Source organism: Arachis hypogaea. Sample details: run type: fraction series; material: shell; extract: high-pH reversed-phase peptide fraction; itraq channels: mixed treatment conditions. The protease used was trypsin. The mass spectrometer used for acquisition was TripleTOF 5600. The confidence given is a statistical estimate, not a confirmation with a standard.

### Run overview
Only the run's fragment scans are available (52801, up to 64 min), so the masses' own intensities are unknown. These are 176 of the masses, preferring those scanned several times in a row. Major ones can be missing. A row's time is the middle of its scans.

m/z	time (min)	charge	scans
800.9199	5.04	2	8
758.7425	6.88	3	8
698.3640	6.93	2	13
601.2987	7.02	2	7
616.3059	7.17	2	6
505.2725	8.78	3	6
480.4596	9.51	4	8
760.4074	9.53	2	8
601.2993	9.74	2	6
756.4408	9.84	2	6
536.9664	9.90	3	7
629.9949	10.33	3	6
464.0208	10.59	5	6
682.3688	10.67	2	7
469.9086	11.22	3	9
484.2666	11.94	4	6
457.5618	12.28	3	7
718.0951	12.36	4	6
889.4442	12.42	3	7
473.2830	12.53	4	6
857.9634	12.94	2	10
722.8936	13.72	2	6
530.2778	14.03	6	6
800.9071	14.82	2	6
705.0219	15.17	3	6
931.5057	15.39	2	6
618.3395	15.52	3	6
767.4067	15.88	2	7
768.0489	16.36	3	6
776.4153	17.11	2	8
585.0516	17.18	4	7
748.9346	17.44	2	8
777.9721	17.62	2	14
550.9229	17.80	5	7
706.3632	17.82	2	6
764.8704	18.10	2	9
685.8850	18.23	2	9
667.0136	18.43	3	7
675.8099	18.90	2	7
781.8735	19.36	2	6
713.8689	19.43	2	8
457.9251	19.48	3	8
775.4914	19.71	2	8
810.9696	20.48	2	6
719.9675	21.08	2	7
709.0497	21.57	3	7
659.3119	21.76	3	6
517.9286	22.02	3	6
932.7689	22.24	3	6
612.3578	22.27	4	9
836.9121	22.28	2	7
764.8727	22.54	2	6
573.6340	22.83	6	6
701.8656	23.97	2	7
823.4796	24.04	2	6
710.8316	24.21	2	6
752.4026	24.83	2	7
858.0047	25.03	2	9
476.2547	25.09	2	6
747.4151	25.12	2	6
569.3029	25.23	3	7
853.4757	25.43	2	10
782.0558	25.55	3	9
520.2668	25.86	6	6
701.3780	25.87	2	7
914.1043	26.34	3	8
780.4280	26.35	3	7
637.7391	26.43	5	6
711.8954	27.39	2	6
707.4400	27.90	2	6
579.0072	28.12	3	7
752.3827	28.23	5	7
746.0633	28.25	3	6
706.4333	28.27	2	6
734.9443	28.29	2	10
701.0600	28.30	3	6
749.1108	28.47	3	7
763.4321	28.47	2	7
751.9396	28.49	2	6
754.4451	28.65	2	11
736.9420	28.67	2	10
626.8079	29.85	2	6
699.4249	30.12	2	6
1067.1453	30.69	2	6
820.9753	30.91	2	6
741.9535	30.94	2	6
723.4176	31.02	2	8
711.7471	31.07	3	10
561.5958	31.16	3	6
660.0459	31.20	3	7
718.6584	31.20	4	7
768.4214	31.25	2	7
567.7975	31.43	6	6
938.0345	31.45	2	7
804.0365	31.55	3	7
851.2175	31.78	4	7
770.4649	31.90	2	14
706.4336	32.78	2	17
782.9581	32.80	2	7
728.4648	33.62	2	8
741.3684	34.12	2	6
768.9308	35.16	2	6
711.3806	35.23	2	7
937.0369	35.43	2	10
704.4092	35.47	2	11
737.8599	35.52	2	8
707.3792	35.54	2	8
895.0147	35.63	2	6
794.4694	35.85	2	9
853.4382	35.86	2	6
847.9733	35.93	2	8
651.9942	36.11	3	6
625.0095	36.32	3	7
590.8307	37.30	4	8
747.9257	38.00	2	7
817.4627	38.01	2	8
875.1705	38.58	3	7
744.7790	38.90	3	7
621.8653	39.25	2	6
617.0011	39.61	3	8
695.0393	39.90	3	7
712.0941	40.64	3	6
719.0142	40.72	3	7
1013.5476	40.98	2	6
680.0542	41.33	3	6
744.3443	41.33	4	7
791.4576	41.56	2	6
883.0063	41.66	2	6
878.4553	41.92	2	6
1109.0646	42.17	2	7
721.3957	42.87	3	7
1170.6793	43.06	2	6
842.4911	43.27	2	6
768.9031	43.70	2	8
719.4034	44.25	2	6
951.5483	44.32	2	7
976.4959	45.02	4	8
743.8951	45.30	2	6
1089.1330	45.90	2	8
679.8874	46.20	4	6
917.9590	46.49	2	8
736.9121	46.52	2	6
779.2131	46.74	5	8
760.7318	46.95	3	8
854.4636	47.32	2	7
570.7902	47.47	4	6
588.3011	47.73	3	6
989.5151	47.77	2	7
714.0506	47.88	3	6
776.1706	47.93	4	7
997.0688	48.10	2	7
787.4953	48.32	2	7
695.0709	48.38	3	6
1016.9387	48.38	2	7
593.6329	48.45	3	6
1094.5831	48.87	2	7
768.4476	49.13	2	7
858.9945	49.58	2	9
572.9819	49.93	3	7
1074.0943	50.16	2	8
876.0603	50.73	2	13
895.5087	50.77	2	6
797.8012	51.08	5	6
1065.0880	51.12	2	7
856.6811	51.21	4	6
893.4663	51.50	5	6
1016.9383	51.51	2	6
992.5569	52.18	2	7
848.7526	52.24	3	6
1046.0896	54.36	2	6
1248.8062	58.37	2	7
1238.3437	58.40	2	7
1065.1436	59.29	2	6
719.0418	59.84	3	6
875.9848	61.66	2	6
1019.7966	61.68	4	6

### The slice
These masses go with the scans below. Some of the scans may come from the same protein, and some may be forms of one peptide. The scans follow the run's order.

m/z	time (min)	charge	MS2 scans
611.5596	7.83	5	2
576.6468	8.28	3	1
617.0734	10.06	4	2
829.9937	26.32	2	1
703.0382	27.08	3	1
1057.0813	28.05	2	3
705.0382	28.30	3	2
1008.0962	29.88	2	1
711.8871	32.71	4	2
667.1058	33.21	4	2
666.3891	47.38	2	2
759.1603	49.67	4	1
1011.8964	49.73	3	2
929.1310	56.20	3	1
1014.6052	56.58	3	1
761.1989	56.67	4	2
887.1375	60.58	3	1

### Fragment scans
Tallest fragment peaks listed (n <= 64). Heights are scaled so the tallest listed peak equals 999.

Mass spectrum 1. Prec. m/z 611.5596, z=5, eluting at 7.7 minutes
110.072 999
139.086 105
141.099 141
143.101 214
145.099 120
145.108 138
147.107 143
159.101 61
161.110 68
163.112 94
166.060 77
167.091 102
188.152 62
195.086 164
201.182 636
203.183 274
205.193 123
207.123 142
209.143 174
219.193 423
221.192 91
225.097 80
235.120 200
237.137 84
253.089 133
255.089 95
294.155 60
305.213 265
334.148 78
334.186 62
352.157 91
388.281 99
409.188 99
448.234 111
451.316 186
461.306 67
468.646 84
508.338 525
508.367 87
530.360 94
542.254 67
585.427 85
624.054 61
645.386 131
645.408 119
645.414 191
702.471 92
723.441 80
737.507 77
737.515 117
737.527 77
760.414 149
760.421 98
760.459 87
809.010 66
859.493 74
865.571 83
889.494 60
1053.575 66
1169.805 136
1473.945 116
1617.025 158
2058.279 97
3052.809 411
Peptide: [+304.2054]-K[+304.2054]K[+304.2054]PHVNIGTIGHVDHGK[+304.2054] (very high)
From: Elongation factor Tu (Ahy_B03g068713, A0A445AB33)
Fragment annotation:
110.07 → Imm-H
508.34 → y2
305.21 → tag ion
451.32 → y1
1617.03 → b6
1169.81 → b2
645.41 → y3
737.52 → b1
760.42 → y4
2058.28 → b11
702.47 → b4++
468.65 → b4+++
865.57 → b7++
859.49 → y5
809.01 → b6++
1053.58 → y7
334.19 → internal-PHV
294.16 → internal-GHV

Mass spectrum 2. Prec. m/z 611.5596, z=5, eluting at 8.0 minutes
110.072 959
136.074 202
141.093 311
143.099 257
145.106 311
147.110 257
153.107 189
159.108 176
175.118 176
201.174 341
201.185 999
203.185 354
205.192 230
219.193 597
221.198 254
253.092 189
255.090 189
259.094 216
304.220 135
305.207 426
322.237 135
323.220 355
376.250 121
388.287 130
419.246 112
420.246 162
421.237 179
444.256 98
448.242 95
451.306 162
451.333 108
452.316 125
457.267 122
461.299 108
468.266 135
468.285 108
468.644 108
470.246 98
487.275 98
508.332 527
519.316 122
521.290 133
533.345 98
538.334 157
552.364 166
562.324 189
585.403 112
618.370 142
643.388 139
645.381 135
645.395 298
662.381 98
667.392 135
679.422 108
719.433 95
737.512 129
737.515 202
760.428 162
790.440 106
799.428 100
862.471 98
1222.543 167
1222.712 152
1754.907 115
The same precursor as scan 1 and at about the same time. Recurring here: scan 1's b1, b4+++, y2, y3 and y4.
Peptide: [+304.2054]-K[+304.2054]K[+304.2054]PHVNIGTIGHVDHGK[+304.2054] (high)
From: Elongation factor Tu (Ahy_B03g068713, A0A445AB33)
Fragment annotation:
110.07 → Imm-H
508.33 → y2
645.40 → y3
421.24 → y5-H2O++
760.43 → y4
737.51 → b1
585.40 → b2++
468.64 → b4+++

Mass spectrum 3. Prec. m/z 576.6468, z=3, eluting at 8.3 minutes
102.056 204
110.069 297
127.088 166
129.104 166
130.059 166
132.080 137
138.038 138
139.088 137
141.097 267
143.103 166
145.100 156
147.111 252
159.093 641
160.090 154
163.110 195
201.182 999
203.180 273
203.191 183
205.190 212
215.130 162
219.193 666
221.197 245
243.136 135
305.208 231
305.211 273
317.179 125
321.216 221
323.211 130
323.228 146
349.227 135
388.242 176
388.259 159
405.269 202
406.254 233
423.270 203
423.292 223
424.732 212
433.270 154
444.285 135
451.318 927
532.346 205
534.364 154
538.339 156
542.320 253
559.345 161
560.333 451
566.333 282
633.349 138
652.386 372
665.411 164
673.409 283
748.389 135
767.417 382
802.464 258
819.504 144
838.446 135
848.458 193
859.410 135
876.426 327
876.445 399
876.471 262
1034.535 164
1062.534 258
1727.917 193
Peptide: [+304.2054]-RGDNEWVDK[+304.2054] at M+1 (high)
From: Elongation factor Tu (Ahy_B03g068713, A0A445AB33)
Fragment annotation:
451.32 → y1
159.09 → Imm-W
876.45 → b5
305.21 → tag ion
1062.53 → b6
102.06 → Imm-E
665.41 → y3
1034.54 → a6
859.41 → b5-NH3
317.18 → b3++

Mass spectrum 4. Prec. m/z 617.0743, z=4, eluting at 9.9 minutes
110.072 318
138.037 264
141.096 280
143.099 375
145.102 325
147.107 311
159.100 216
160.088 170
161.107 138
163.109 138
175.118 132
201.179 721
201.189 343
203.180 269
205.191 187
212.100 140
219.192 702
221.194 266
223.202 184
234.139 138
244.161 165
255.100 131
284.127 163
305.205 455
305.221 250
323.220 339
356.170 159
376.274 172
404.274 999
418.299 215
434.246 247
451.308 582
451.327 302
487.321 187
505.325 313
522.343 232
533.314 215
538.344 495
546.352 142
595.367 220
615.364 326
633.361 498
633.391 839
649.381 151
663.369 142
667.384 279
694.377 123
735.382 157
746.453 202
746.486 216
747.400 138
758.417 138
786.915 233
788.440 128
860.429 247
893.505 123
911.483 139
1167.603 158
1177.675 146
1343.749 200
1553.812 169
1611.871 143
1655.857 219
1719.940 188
Peptide: [+304.2054]-VTQIM[+15.9949]NDK[+304.2054]DEESK[+304.2054] (very high)
From: Elongation factor Tu (Ahy_B03g068713, A0A445AB33)
Fragment annotation:
404.27 → b1
633.39 → b3
538.34 → y2
615.36 → b3-H2O
505.33 → b2
451.33 → y1
667.38 → y3
860.43 → y9++
786.92 → y8++
1655.86 → y9-CH4SO
746.49 → b4
1343.75 → y6
487.32 → b2-H2O
649.38 → y3-H2O
663.37 → y6-H2O++
893.51 → b5

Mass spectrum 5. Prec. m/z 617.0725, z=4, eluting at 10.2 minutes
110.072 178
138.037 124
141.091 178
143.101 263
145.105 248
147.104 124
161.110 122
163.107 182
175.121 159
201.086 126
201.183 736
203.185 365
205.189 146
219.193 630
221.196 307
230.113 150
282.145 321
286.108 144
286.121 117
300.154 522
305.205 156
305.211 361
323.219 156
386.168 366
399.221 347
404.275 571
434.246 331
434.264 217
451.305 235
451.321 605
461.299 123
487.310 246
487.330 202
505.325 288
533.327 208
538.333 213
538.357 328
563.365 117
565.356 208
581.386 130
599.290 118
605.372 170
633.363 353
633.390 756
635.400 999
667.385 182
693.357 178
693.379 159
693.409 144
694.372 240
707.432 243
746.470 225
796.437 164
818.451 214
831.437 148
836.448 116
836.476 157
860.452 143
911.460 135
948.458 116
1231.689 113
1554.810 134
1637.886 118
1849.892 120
Same precursor as scan 4 and at about the same time. The peaks in common include that scan's b1, b2, b3, b4, y1, y2 and y3.
Peptide: [+304.2054]-VTQIM[+15.9949]NDK[+304.2054]DEESK[+304.2054] (very high)
From: Elongation factor Tu (Ahy_B03g068713, A0A445AB33)
Fragment annotation:
633.39 → b3
451.32 → y1
404.28 → b1
305.21 → tag ion
538.36 → y2
505.33 → b2
487.31 → b2-H2O
746.47 → b4
667.39 → y3
796.44 → y4
860.45 → y9++
911.46 → y5
1554.81 → y8-H2O

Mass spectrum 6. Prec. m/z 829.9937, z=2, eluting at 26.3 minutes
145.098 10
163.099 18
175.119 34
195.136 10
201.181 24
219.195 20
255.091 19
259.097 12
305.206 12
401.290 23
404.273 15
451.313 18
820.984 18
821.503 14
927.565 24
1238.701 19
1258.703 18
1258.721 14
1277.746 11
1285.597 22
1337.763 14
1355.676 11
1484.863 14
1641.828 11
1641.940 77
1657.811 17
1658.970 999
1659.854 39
Peptide: [+304.2054]-VGRDNLIGEIIR (high)
From: V-type proton ATPase catalytic subunit A (Ahy_A04g021649, A0A445DLJ6)
Fragment annotation:
175.12 → y1
927.57 → y8
401.29 → y3
1238.70 → y11-NH3
820.98 → prec-H2O++
1258.70 → b9
404.27 → b1
1484.86 → b11

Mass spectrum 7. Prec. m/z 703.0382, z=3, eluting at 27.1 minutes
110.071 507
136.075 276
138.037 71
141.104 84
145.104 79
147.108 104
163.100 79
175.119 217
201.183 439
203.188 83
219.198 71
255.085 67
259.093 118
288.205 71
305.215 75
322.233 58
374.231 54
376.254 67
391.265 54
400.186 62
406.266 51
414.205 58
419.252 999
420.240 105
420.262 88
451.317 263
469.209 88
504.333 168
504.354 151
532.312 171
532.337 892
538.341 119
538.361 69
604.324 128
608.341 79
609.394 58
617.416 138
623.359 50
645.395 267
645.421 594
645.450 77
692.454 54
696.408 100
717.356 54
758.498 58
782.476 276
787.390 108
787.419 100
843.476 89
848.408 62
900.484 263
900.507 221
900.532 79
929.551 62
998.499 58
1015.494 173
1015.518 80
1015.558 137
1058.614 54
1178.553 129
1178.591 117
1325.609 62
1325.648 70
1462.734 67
Peptide: [+304.2054]-NIIHFYN[+0.9840]LANQAVER (very high)
From: V-type proton ATPase catalytic subunit A (Ahy_A04g021649, A0A445DLJ6)
Fragment annotation:
419.25 → b1
532.34 → b2
645.42 → b3
110.07 → Imm-H
136.08 → Imm-Y
782.48 → b4
900.48 → y8
175.12 → y1
504.35 → a2
604.32 → b7++
1178.59 → y10
787.42 → y7
1015.52 → y9
305.22 → tag ion
1325.65 → y11
1462.73 → y12
929.55 → b5
998.50 → y9-NH3
391.27 → a1

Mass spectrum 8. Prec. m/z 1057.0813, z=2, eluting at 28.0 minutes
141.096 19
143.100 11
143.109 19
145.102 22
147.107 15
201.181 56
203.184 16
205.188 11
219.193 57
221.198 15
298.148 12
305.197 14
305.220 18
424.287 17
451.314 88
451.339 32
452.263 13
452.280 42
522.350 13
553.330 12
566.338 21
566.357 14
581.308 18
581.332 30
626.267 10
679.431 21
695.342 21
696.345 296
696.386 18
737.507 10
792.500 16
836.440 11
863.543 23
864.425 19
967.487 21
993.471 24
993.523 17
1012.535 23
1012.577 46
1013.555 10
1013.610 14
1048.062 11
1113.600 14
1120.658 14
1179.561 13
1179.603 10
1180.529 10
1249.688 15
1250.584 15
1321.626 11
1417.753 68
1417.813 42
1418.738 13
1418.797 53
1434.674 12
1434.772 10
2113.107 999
Peptide: [+304.2054]-FEDPAEGEAALIDK[+304.2054] (very high)
From: V-type proton ATPase catalytic subunit A (Ahy_A04g021649, A0A445DLJ6)
Fragment annotation:
2113.11 → prec
696.35 → b3
451.31 → y1
1417.75 → y11
452.28 → b1
581.33 → b2
993.47 → b6
863.54 → y5
566.34 → y2
679.43 → y3
864.43 → b5
424.29 → a1
792.50 → y4
1249.69 → y9
1250.58 → b9
1120.66 → y8
1179.56 → b8
553.33 → a2
1434.67 → b11
1048.06 → prec-H2O++
836.44 → a5
1321.63 → b10

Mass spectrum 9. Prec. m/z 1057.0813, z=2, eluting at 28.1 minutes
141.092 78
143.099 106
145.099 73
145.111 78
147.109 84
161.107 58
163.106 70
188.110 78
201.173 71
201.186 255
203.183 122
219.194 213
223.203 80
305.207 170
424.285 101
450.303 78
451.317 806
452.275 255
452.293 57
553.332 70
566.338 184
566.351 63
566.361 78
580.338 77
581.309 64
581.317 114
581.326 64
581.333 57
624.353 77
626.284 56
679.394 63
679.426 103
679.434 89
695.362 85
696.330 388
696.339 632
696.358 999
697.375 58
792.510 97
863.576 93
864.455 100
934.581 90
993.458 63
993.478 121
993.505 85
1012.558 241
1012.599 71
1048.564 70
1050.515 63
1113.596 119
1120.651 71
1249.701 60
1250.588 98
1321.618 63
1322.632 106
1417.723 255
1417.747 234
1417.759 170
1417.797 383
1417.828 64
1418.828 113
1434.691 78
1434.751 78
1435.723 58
Same precursor as scan 8 and at about the same time. Shared peaks include scan 8's b10, b11, y1, y2, y3, y4, y8 and y9.
Peptide: [+304.2054]-FEDPAEGEAALIDK[+304.2054] (very high)
From: V-type proton ATPase catalytic subunit A (Ahy_A04g021649, A0A445DLJ6)
Fragment annotation:
696.36 → b3
451.32 → y1
1417.80 → y11
452.28 → b1
993.48 → b6
679.43 → y3
424.29 → a1
864.46 → b5
1250.59 → b9
792.51 → y4
934.58 → y6
1434.69 → b11
1120.65 → y8
1048.56 → prec-NH3++
553.33 → a2
581.33 → b2
566.35 → y2
1321.62 → b10
1050.52 → b7
1249.70 → y9

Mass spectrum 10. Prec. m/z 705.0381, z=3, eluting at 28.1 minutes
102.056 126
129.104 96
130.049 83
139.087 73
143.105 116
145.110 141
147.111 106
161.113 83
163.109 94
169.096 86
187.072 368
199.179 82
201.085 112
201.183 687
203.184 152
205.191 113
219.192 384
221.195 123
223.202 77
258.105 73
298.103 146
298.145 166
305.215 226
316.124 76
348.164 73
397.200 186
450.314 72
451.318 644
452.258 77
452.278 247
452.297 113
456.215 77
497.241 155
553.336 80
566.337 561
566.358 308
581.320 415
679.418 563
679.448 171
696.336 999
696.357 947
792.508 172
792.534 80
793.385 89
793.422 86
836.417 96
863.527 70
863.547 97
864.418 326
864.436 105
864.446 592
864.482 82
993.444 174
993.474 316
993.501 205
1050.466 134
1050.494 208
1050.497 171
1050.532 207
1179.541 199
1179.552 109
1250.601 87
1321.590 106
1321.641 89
Same neutral mass as scan 8, at another charge and at about the same time. Shared peaks include scan 8's b8, b9, b10, y1, y2, y3, y4 and y5.
Peptide: [+304.2054]-FEDPAEGEAALIDK[+304.2054] (very high)
From: V-type proton ATPase catalytic subunit A (Ahy_A04g021649, A0A445DLJ6)
Fragment annotation:
696.36 → b3
451.32 → y1
679.42 → y3
566.34 → y2
581.32 → b2
993.47 → b6
452.28 → b1
792.51 → y4
1050.50 → b7
1179.55 → b8
864.44 → b5
863.55 → y5
1321.64 → b10
793.39 → b4
1250.60 → b9
553.34 → a2
258.11 → internal-AEG

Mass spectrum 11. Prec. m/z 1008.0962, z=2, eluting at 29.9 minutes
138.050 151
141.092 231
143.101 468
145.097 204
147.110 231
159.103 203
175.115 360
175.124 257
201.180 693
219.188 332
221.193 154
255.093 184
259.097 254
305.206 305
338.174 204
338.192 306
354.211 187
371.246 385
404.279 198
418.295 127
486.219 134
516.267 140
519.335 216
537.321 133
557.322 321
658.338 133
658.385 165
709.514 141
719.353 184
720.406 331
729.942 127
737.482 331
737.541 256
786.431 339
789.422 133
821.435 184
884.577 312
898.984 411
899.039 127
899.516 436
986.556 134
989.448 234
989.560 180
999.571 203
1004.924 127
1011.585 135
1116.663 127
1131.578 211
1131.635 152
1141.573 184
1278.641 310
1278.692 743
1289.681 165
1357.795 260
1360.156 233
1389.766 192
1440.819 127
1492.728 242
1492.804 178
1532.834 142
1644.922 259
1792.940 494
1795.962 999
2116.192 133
Peptide: [+304.2054]-K[+304.2054]FTMLQTWPVR (very high)
From: V-type proton ATPase catalytic subunit A (Ahy_A04g021649, A0A445DLJ6)
Fragment annotation:
899.52 → y7
371.25 → y3
786.43 → y6
557.32 → y4
884.58 → b2
1278.64 → y10
1357.80 → b6
1644.92 → b8
1131.58 → y9
999.57 → prec-NH3++
354.21 → y3-NH3
709.51 → a1
729.94 → b7++
1116.66 → b4

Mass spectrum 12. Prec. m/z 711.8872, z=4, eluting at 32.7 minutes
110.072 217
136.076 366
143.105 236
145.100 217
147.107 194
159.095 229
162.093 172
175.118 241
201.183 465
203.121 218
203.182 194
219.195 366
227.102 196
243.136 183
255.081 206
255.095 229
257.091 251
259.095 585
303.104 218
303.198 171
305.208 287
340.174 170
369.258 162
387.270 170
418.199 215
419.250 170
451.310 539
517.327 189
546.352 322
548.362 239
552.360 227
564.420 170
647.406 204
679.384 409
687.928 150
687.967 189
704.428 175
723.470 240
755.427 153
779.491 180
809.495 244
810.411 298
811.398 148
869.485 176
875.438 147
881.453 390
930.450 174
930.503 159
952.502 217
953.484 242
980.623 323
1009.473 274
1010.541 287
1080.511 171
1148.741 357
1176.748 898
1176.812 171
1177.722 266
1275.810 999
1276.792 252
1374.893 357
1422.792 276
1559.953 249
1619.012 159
Peptide: [+304.2054]-K[+304.2054]VSGPVVVADGM[+15.9949]AGAAMYELVR (very high)
From: V-type proton ATPase catalytic subunit A (Ahy_A04g021649, A0A445DLJ6)
Fragment annotation:
1275.81 → b7
1176.75 → b6
679.38 → y5
881.45 → y7
136.08 → Imm-Y
1374.89 → b8
980.62 → b4
810.41 → y6
809.50 → b11++
175.12 → y1
723.47 → b9++
952.50 → y8
387.27 → y3
369.26 → b1++
875.44 → y17-H2O++

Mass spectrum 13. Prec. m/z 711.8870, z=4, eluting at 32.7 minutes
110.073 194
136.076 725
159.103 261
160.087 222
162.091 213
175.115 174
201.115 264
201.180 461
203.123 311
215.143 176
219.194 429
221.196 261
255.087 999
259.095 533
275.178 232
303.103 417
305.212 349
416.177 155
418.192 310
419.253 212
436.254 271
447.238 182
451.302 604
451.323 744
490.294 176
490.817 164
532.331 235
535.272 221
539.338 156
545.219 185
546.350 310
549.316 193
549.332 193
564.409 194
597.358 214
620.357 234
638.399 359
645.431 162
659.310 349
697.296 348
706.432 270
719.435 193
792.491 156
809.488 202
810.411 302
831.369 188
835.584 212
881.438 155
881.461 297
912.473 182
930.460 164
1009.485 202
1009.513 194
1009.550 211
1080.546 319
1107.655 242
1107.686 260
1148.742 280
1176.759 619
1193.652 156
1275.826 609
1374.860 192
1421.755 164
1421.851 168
The same precursor as scan 12 and at about the same time. The peaks in common include scan 12's b6, b7, b11++, y6 and y7.
Peptide: [+304.2054]-K[+304.2054]VSGPVVVADGM[+15.9949]AGAAMYELVR (high)
From: V-type proton ATPase catalytic subunit A (Ahy_A04g021649, A0A445DLJ6)
Fragment annotation:
136.08 → Imm-Y
1176.76 → b6
1275.83 → b7
305.21 → tag ion
1080.55 → y10
810.41 → y6
881.46 → y7
1009.55 → b16-NH3++
809.49 → b11++
1009.51 → y9
490.82 → b4++
539.34 → b5++

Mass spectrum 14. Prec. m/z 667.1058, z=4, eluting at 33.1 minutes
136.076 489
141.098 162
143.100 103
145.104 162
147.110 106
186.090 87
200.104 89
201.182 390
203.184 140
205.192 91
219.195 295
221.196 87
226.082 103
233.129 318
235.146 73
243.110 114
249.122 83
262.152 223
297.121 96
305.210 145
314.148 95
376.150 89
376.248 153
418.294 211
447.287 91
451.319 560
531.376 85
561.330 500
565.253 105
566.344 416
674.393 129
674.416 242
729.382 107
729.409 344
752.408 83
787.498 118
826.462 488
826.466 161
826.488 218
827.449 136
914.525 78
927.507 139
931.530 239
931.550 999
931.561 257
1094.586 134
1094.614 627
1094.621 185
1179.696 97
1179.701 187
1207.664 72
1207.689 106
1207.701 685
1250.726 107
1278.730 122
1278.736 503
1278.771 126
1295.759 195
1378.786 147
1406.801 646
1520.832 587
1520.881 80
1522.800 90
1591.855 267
Peptide: [+304.2054]-LLREDYLAQNAFTPYDK[+304.2054] (very high)
From: V-type proton ATPase catalytic subunit A (Ahy_A04g021649, A0A445DLJ6)
Fragment annotation:
931.55 → b5
1207.70 → b7
1406.80 → b9
1094.61 → b6
1520.83 → b10
451.32 → y1
1278.74 → b8
136.08 → Imm-Y
826.46 → y4
566.34 → y2
729.41 → y3
1591.86 → b11
418.29 → b1
1179.70 → a7
305.21 → tag ion
927.51 → y5
243.11 → internal-QN
314.15 → internal-AQN
200.10 → internal-AQ
376.15 → internal-PYD
531.38 → b2
249.12 → internal-FT
752.41 → b10-NH3++
914.53 → b5-NH3

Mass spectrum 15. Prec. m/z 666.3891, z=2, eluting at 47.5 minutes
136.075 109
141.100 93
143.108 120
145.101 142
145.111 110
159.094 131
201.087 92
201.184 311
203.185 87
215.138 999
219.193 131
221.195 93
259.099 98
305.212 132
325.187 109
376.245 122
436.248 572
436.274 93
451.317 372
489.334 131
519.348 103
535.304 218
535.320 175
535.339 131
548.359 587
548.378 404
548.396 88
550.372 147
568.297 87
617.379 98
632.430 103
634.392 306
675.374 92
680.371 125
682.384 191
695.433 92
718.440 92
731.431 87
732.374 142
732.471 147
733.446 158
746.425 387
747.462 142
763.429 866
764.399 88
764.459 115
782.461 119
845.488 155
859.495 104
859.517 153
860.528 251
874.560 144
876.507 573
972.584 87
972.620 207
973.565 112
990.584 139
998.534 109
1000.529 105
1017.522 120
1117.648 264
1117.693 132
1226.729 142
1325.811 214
Peptide: [+304.2054]-MVVELIQPV (very high)
From: Elongation factor Tu (Ahy_B03g068713, A0A445AB33)
Fragment annotation:
215.14 → y2
763.43 → b4
876.51 → b5
436.25 → b1
634.39 → b3
1117.65 → b7
535.32 → b2
305.21 → tag ion
325.19 → y3-H2O

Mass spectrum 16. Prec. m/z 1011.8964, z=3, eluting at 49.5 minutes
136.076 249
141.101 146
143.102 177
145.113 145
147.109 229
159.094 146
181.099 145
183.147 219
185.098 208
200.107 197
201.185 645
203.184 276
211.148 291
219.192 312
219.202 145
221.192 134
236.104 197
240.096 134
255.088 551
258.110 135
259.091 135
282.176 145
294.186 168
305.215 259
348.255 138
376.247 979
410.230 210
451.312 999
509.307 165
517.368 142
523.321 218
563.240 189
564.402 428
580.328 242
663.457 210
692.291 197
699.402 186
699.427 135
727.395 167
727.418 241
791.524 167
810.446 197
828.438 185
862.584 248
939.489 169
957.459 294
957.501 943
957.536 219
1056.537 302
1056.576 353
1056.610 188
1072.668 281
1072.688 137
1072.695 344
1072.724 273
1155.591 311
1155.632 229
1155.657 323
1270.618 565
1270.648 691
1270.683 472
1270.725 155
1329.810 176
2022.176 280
Peptide: [+304.2054]-AFGFTEVVDPSSYQEPIAQVIK[+304.2054] (very high)
From: alcohol dehydrogenase (Ahy_A05g023670, A0A445D485)
Fragment annotation:
451.31 → y1
376.25 → b1
957.50 → b6
1270.65 → b9
564.40 → y2
1056.58 → b7
1072.70 → y7
305.22 → tag ion
136.08 → Imm-Y
727.42 → b4
1155.63 → b8
523.32 → b2
692.29 → internal-PSSYQE
810.45 → b5-H2O
1329.81 → y9
939.49 → b6-H2O
791.52 → y4
509.31 → internal-PIAQV
348.26 → a1

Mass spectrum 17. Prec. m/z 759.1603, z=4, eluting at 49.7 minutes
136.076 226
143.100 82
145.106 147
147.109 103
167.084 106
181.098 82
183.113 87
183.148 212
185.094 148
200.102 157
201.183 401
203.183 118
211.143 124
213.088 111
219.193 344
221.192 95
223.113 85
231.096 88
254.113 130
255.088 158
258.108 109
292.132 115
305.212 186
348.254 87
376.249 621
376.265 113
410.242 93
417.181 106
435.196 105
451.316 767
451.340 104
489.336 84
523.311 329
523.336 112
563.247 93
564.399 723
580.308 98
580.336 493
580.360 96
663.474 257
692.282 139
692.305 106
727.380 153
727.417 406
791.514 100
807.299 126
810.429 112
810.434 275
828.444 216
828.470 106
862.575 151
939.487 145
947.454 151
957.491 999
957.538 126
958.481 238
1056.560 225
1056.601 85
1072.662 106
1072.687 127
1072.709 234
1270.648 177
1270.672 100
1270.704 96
Same neutral mass as scan 16, at another charge and at about the same time. Shared peaks include that scan's b4, b6, b7, b9, y1, y2, y4 and y7.
Peptide: [+304.2054]-AFGFTEVVDPSSYQEPIAQVIK[+304.2054] (very high)
From: alcohol dehydrogenase (Ahy_A05g023670, A0A445D485)
Fragment annotation:
957.49 → b6
451.32 → y1
564.40 → y2
376.25 → b1
580.34 → b3
727.42 → b4
523.31 → b2
810.43 → b5-H2O
663.47 → y3
1072.71 → y7
136.08 → Imm-Y
1056.56 → b7
828.44 → b5
183.15 → internal-PI-CO
305.21 → tag ion
200.10 → internal-AQ
862.58 → y5
939.49 → b6-H2O
692.28 → internal-PSSYQE
211.14 → internal-PI
258.11 → internal-QE
791.51 → y4
1270.67 → b9
563.25 → internal-PSSYQ
231.10 → internal-TE
348.25 → a1

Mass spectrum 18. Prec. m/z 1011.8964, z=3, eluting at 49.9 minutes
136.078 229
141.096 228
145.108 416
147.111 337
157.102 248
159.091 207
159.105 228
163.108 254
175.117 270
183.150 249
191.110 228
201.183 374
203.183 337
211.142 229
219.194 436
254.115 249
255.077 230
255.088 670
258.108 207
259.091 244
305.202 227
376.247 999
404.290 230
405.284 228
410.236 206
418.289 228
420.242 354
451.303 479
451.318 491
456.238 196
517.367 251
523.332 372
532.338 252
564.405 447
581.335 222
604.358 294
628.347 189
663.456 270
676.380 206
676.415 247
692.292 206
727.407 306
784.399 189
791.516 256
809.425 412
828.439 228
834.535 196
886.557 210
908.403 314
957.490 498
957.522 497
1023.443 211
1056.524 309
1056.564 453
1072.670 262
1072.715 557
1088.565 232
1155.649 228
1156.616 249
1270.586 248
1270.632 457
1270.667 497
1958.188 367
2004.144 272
The same precursor as scan 16 and at about the same time. The peaks in common include scan 16's b6, b7, b8, b9, y1, y2, y4 and y7.
Peptide: [+304.2054]-AFGFTEVVDPSSYQEPIAQVIK[+304.2054] (high)
From: alcohol dehydrogenase (Ahy_A05g023670, A0A445D485)
Fragment annotation:
376.25 → b1
1072.72 → y7
957.49 → b6
1270.67 → b9
451.32 → y1
1056.56 → b7
564.41 → y2
727.41 → b4
791.52 → y4
136.08 → Imm-Y
1155.65 → b8
692.29 → internal-PSSYQE

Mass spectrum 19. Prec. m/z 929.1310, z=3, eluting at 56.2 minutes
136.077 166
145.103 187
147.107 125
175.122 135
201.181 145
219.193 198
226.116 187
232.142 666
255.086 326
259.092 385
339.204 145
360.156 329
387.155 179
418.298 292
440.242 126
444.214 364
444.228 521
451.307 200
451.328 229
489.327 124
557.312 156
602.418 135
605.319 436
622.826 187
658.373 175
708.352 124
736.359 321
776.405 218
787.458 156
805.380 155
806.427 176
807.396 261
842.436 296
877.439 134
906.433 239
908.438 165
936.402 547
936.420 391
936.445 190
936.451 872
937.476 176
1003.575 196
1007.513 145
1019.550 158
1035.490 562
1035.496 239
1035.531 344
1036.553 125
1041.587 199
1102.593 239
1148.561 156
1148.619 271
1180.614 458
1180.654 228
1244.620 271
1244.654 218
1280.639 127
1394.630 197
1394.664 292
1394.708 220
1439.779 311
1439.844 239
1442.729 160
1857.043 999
Peptide: [+304.2054]-GNEMAEVLMDFPQLTM[+15.9949]TLPDGR (very high)
From: V-type proton ATPase catalytic subunit A (Ahy_A04g021649, A0A445DLJ6)
Fragment annotation:
232.14 → y2
605.32 → b3
444.21 → y4
360.16 → internal-LMD
736.36 → b4
842.44 → y8-CH4SO
1394.66 → b10
1244.62 → y11
807.40 → b5
906.43 → y8
1035.50 → b7
936.45 → b6
622.83 → y11++
908.44 → a6
1442.73 → y13-CH4SO
557.31 → y5
805.38 → y7
339.20 → internal-PQL
1007.51 → a7
175.12 → y1

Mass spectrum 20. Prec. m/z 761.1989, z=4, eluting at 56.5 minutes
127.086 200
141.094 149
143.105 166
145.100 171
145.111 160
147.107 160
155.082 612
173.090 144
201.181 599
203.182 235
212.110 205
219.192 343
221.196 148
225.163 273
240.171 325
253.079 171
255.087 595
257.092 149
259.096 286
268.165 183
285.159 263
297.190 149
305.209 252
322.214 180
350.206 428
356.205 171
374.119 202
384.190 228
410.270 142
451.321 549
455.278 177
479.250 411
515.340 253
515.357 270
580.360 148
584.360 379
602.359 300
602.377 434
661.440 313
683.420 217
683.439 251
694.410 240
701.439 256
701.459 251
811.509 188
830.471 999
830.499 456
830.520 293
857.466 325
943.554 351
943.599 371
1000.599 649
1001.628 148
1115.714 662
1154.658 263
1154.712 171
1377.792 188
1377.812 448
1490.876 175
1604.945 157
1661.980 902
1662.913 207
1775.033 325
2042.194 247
Peptide: [+304.2054]-PLSVELGPGILGNIFDGIQRPLK[+304.2054] (very high)
From: V-type proton ATPase catalytic subunit A (Ahy_A04g021649, A0A445DLJ6)
Fragment annotation:
1661.98 → y12
1115.71 → y7
1000.60 → b7
451.32 → y1
830.50 → b5
1377.81 → y9
602.38 → b3
584.36 → b3-H2O
1775.03 → y13
515.36 → b2
1154.66 → b9
683.44 → b4-H2O
701.46 → b4
2042.19 → y16
268.17 → internal-LGP
1490.88 → y10
1604.95 → y11

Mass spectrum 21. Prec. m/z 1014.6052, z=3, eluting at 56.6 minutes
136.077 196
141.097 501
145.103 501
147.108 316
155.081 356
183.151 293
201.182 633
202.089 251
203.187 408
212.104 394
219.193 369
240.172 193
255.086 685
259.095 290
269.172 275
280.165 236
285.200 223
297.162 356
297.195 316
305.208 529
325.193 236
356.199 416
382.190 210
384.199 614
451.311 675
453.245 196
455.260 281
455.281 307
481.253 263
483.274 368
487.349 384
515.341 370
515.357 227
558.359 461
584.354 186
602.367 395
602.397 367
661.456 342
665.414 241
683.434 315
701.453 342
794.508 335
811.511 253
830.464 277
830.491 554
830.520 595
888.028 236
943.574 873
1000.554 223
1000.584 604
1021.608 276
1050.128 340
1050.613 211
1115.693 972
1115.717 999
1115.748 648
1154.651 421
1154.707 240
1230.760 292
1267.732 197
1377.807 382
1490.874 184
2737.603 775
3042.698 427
The same neutral mass as scan 20, at another charge and at about the same time. Recurring here: that scan's b4, b5, b7, b9, y1, y7, y9 and y10.
Peptide: [+304.2054]-PLSVELGPGILGNIFDGIQRPLK[+304.2054] (very high)
From: V-type proton ATPase catalytic subunit A (Ahy_A04g021649, A0A445DLJ6)
Fragment annotation:
1115.72 → y7
943.57 → b6
451.31 → y1
1000.58 → b7
830.49 → b5
558.36 → y7++
1154.65 → b9
212.10 → internal-GPG
487.35 → a2
1377.81 → y9
661.46 → y3
701.45 → b4
1050.13 → y17++
683.43 → b4-H2O
1230.76 → y8
1021.61 → y16++
888.03 → y13++
515.36 → b2
1267.73 → b10
1490.87 → y10

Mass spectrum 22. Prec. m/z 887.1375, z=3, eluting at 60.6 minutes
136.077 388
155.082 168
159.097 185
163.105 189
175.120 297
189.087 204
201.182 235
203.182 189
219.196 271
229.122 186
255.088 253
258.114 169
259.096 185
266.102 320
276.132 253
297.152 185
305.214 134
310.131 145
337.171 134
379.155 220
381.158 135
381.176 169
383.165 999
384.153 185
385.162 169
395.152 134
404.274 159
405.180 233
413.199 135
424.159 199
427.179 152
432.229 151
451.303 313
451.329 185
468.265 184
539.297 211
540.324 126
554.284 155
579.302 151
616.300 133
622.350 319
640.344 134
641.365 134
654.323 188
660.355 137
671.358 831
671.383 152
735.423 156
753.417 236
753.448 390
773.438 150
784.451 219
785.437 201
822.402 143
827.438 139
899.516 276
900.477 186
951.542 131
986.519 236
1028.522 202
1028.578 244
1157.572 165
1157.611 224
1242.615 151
Peptide: [+304.2054]-YATIFQEFLQQSDLPVWNR (high)
From: C3H1-type domain-containing protein (Ahy_A03g016866, A0A445E4I2)
Fragment annotation:
671.36 → y5
753.45 → b4
136.08 → Imm-Y
622.35 → b3-H2O
175.12 → y1
1028.58 → b6
986.52 → y8
405.18 → internal-FQE
1157.61 → b7
784.45 → y6
735.42 → b4-H2O
1242.62 → y10
305.21 → tag ion

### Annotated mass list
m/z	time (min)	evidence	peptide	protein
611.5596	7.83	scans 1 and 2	[+304.2054]-K[+304.2054]K[+304.2054]PHVNIGTIGHVDHGK[+304.2054]	Elongation factor Tu (A0A445AB33)
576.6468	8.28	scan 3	[+304.2054]-RGDNEWVDK[+304.2054] at M+1	Elongation factor Tu (A0A445AB33)
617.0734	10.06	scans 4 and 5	[+304.2054]-VTQIM[+15.9949]NDK[+304.2054]DEESK[+304.2054]	Elongation factor Tu (A0A445AB33)
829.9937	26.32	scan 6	[+304.2054]-VGRDNLIGEIIR	V-type proton ATPase catalytic subunit A (A0A445DLJ6)
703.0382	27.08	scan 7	[+304.2054]-NIIHFYN[+0.9840]LANQAVER	V-type proton ATPase catalytic subunit A (A0A445DLJ6)
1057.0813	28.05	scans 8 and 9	[+304.2054]-FEDPAEGEAALIDK[+304.2054]	V-type proton ATPase catalytic subunit A (A0A445DLJ6)
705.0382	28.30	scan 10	[+304.2054]-FEDPAEGEAALIDK[+304.2054]	V-type proton ATPase catalytic subunit A (A0A445DLJ6)
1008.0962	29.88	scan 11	[+304.2054]-K[+304.2054]FTMLQTWPVR	V-type proton ATPase catalytic subunit A (A0A445DLJ6)
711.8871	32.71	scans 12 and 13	[+304.2054]-K[+304.2054]VSGPVVVADGM[+15.9949]AGAAMYELVR	V-type proton ATPase catalytic subunit A (A0A445DLJ6)
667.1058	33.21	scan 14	[+304.2054]-LLREDYLAQNAFTPYDK[+304.2054]	V-type proton ATPase catalytic subunit A (A0A445DLJ6)
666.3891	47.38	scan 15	[+304.2054]-MVVELIQPV	Elongation factor Tu (A0A445AB33)
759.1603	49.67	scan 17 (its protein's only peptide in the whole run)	[+304.2054]-AFGFTEVVDPSSYQEPIAQVIK[+304.2054]	alcohol dehydrogenase (A0A445D485) (rests on one peptide)
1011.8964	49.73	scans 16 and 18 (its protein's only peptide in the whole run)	[+304.2054]-AFGFTEVVDPSSYQEPIAQVIK[+304.2054]	alcohol dehydrogenase (A0A445D485) (rests on one peptide)
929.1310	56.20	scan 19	[+304.2054]-GNEMAEVLMDFPQLTM[+15.9949]TLPDGR	V-type proton ATPase catalytic subunit A (A0A445DLJ6)
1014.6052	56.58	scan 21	[+304.2054]-PLSVELGPGILGNIFDGIQRPLK[+304.2054]	V-type proton ATPase catalytic subunit A (A0A445DLJ6)
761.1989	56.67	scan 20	[+304.2054]-PLSVELGPGILGNIFDGIQRPLK[+304.2054]	V-type proton ATPase catalytic subunit A (A0A445DLJ6)
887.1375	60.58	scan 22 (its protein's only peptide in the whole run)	[+304.2054]-YATIFQEFLQQSDLPVWNR	C3H1-type domain-containing protein (A0A445E4I2) (rests on one peptide)

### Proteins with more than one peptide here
- Scans 1, 2, 3, 4, 5 and 15: 4 peptides of Elongation factor Tu (Ahy_B03g068713, A0A445AB33). These scans cover residues 89-105, 270-278, 432-444 and 454-462 of its 489 residues.
- Scans 6, 7, 8, 9, 10, 11, 12, 13, 14, 19, 20 and 21: 8 peptides of V-type proton ATPase catalytic subunit A (Ahy_A04g021649, A0A445DLJ6). These scans cover residues 110-143, 172-194, 288-298, 367-388, 601-617, 630-644 and 674-687 of its 707 residues.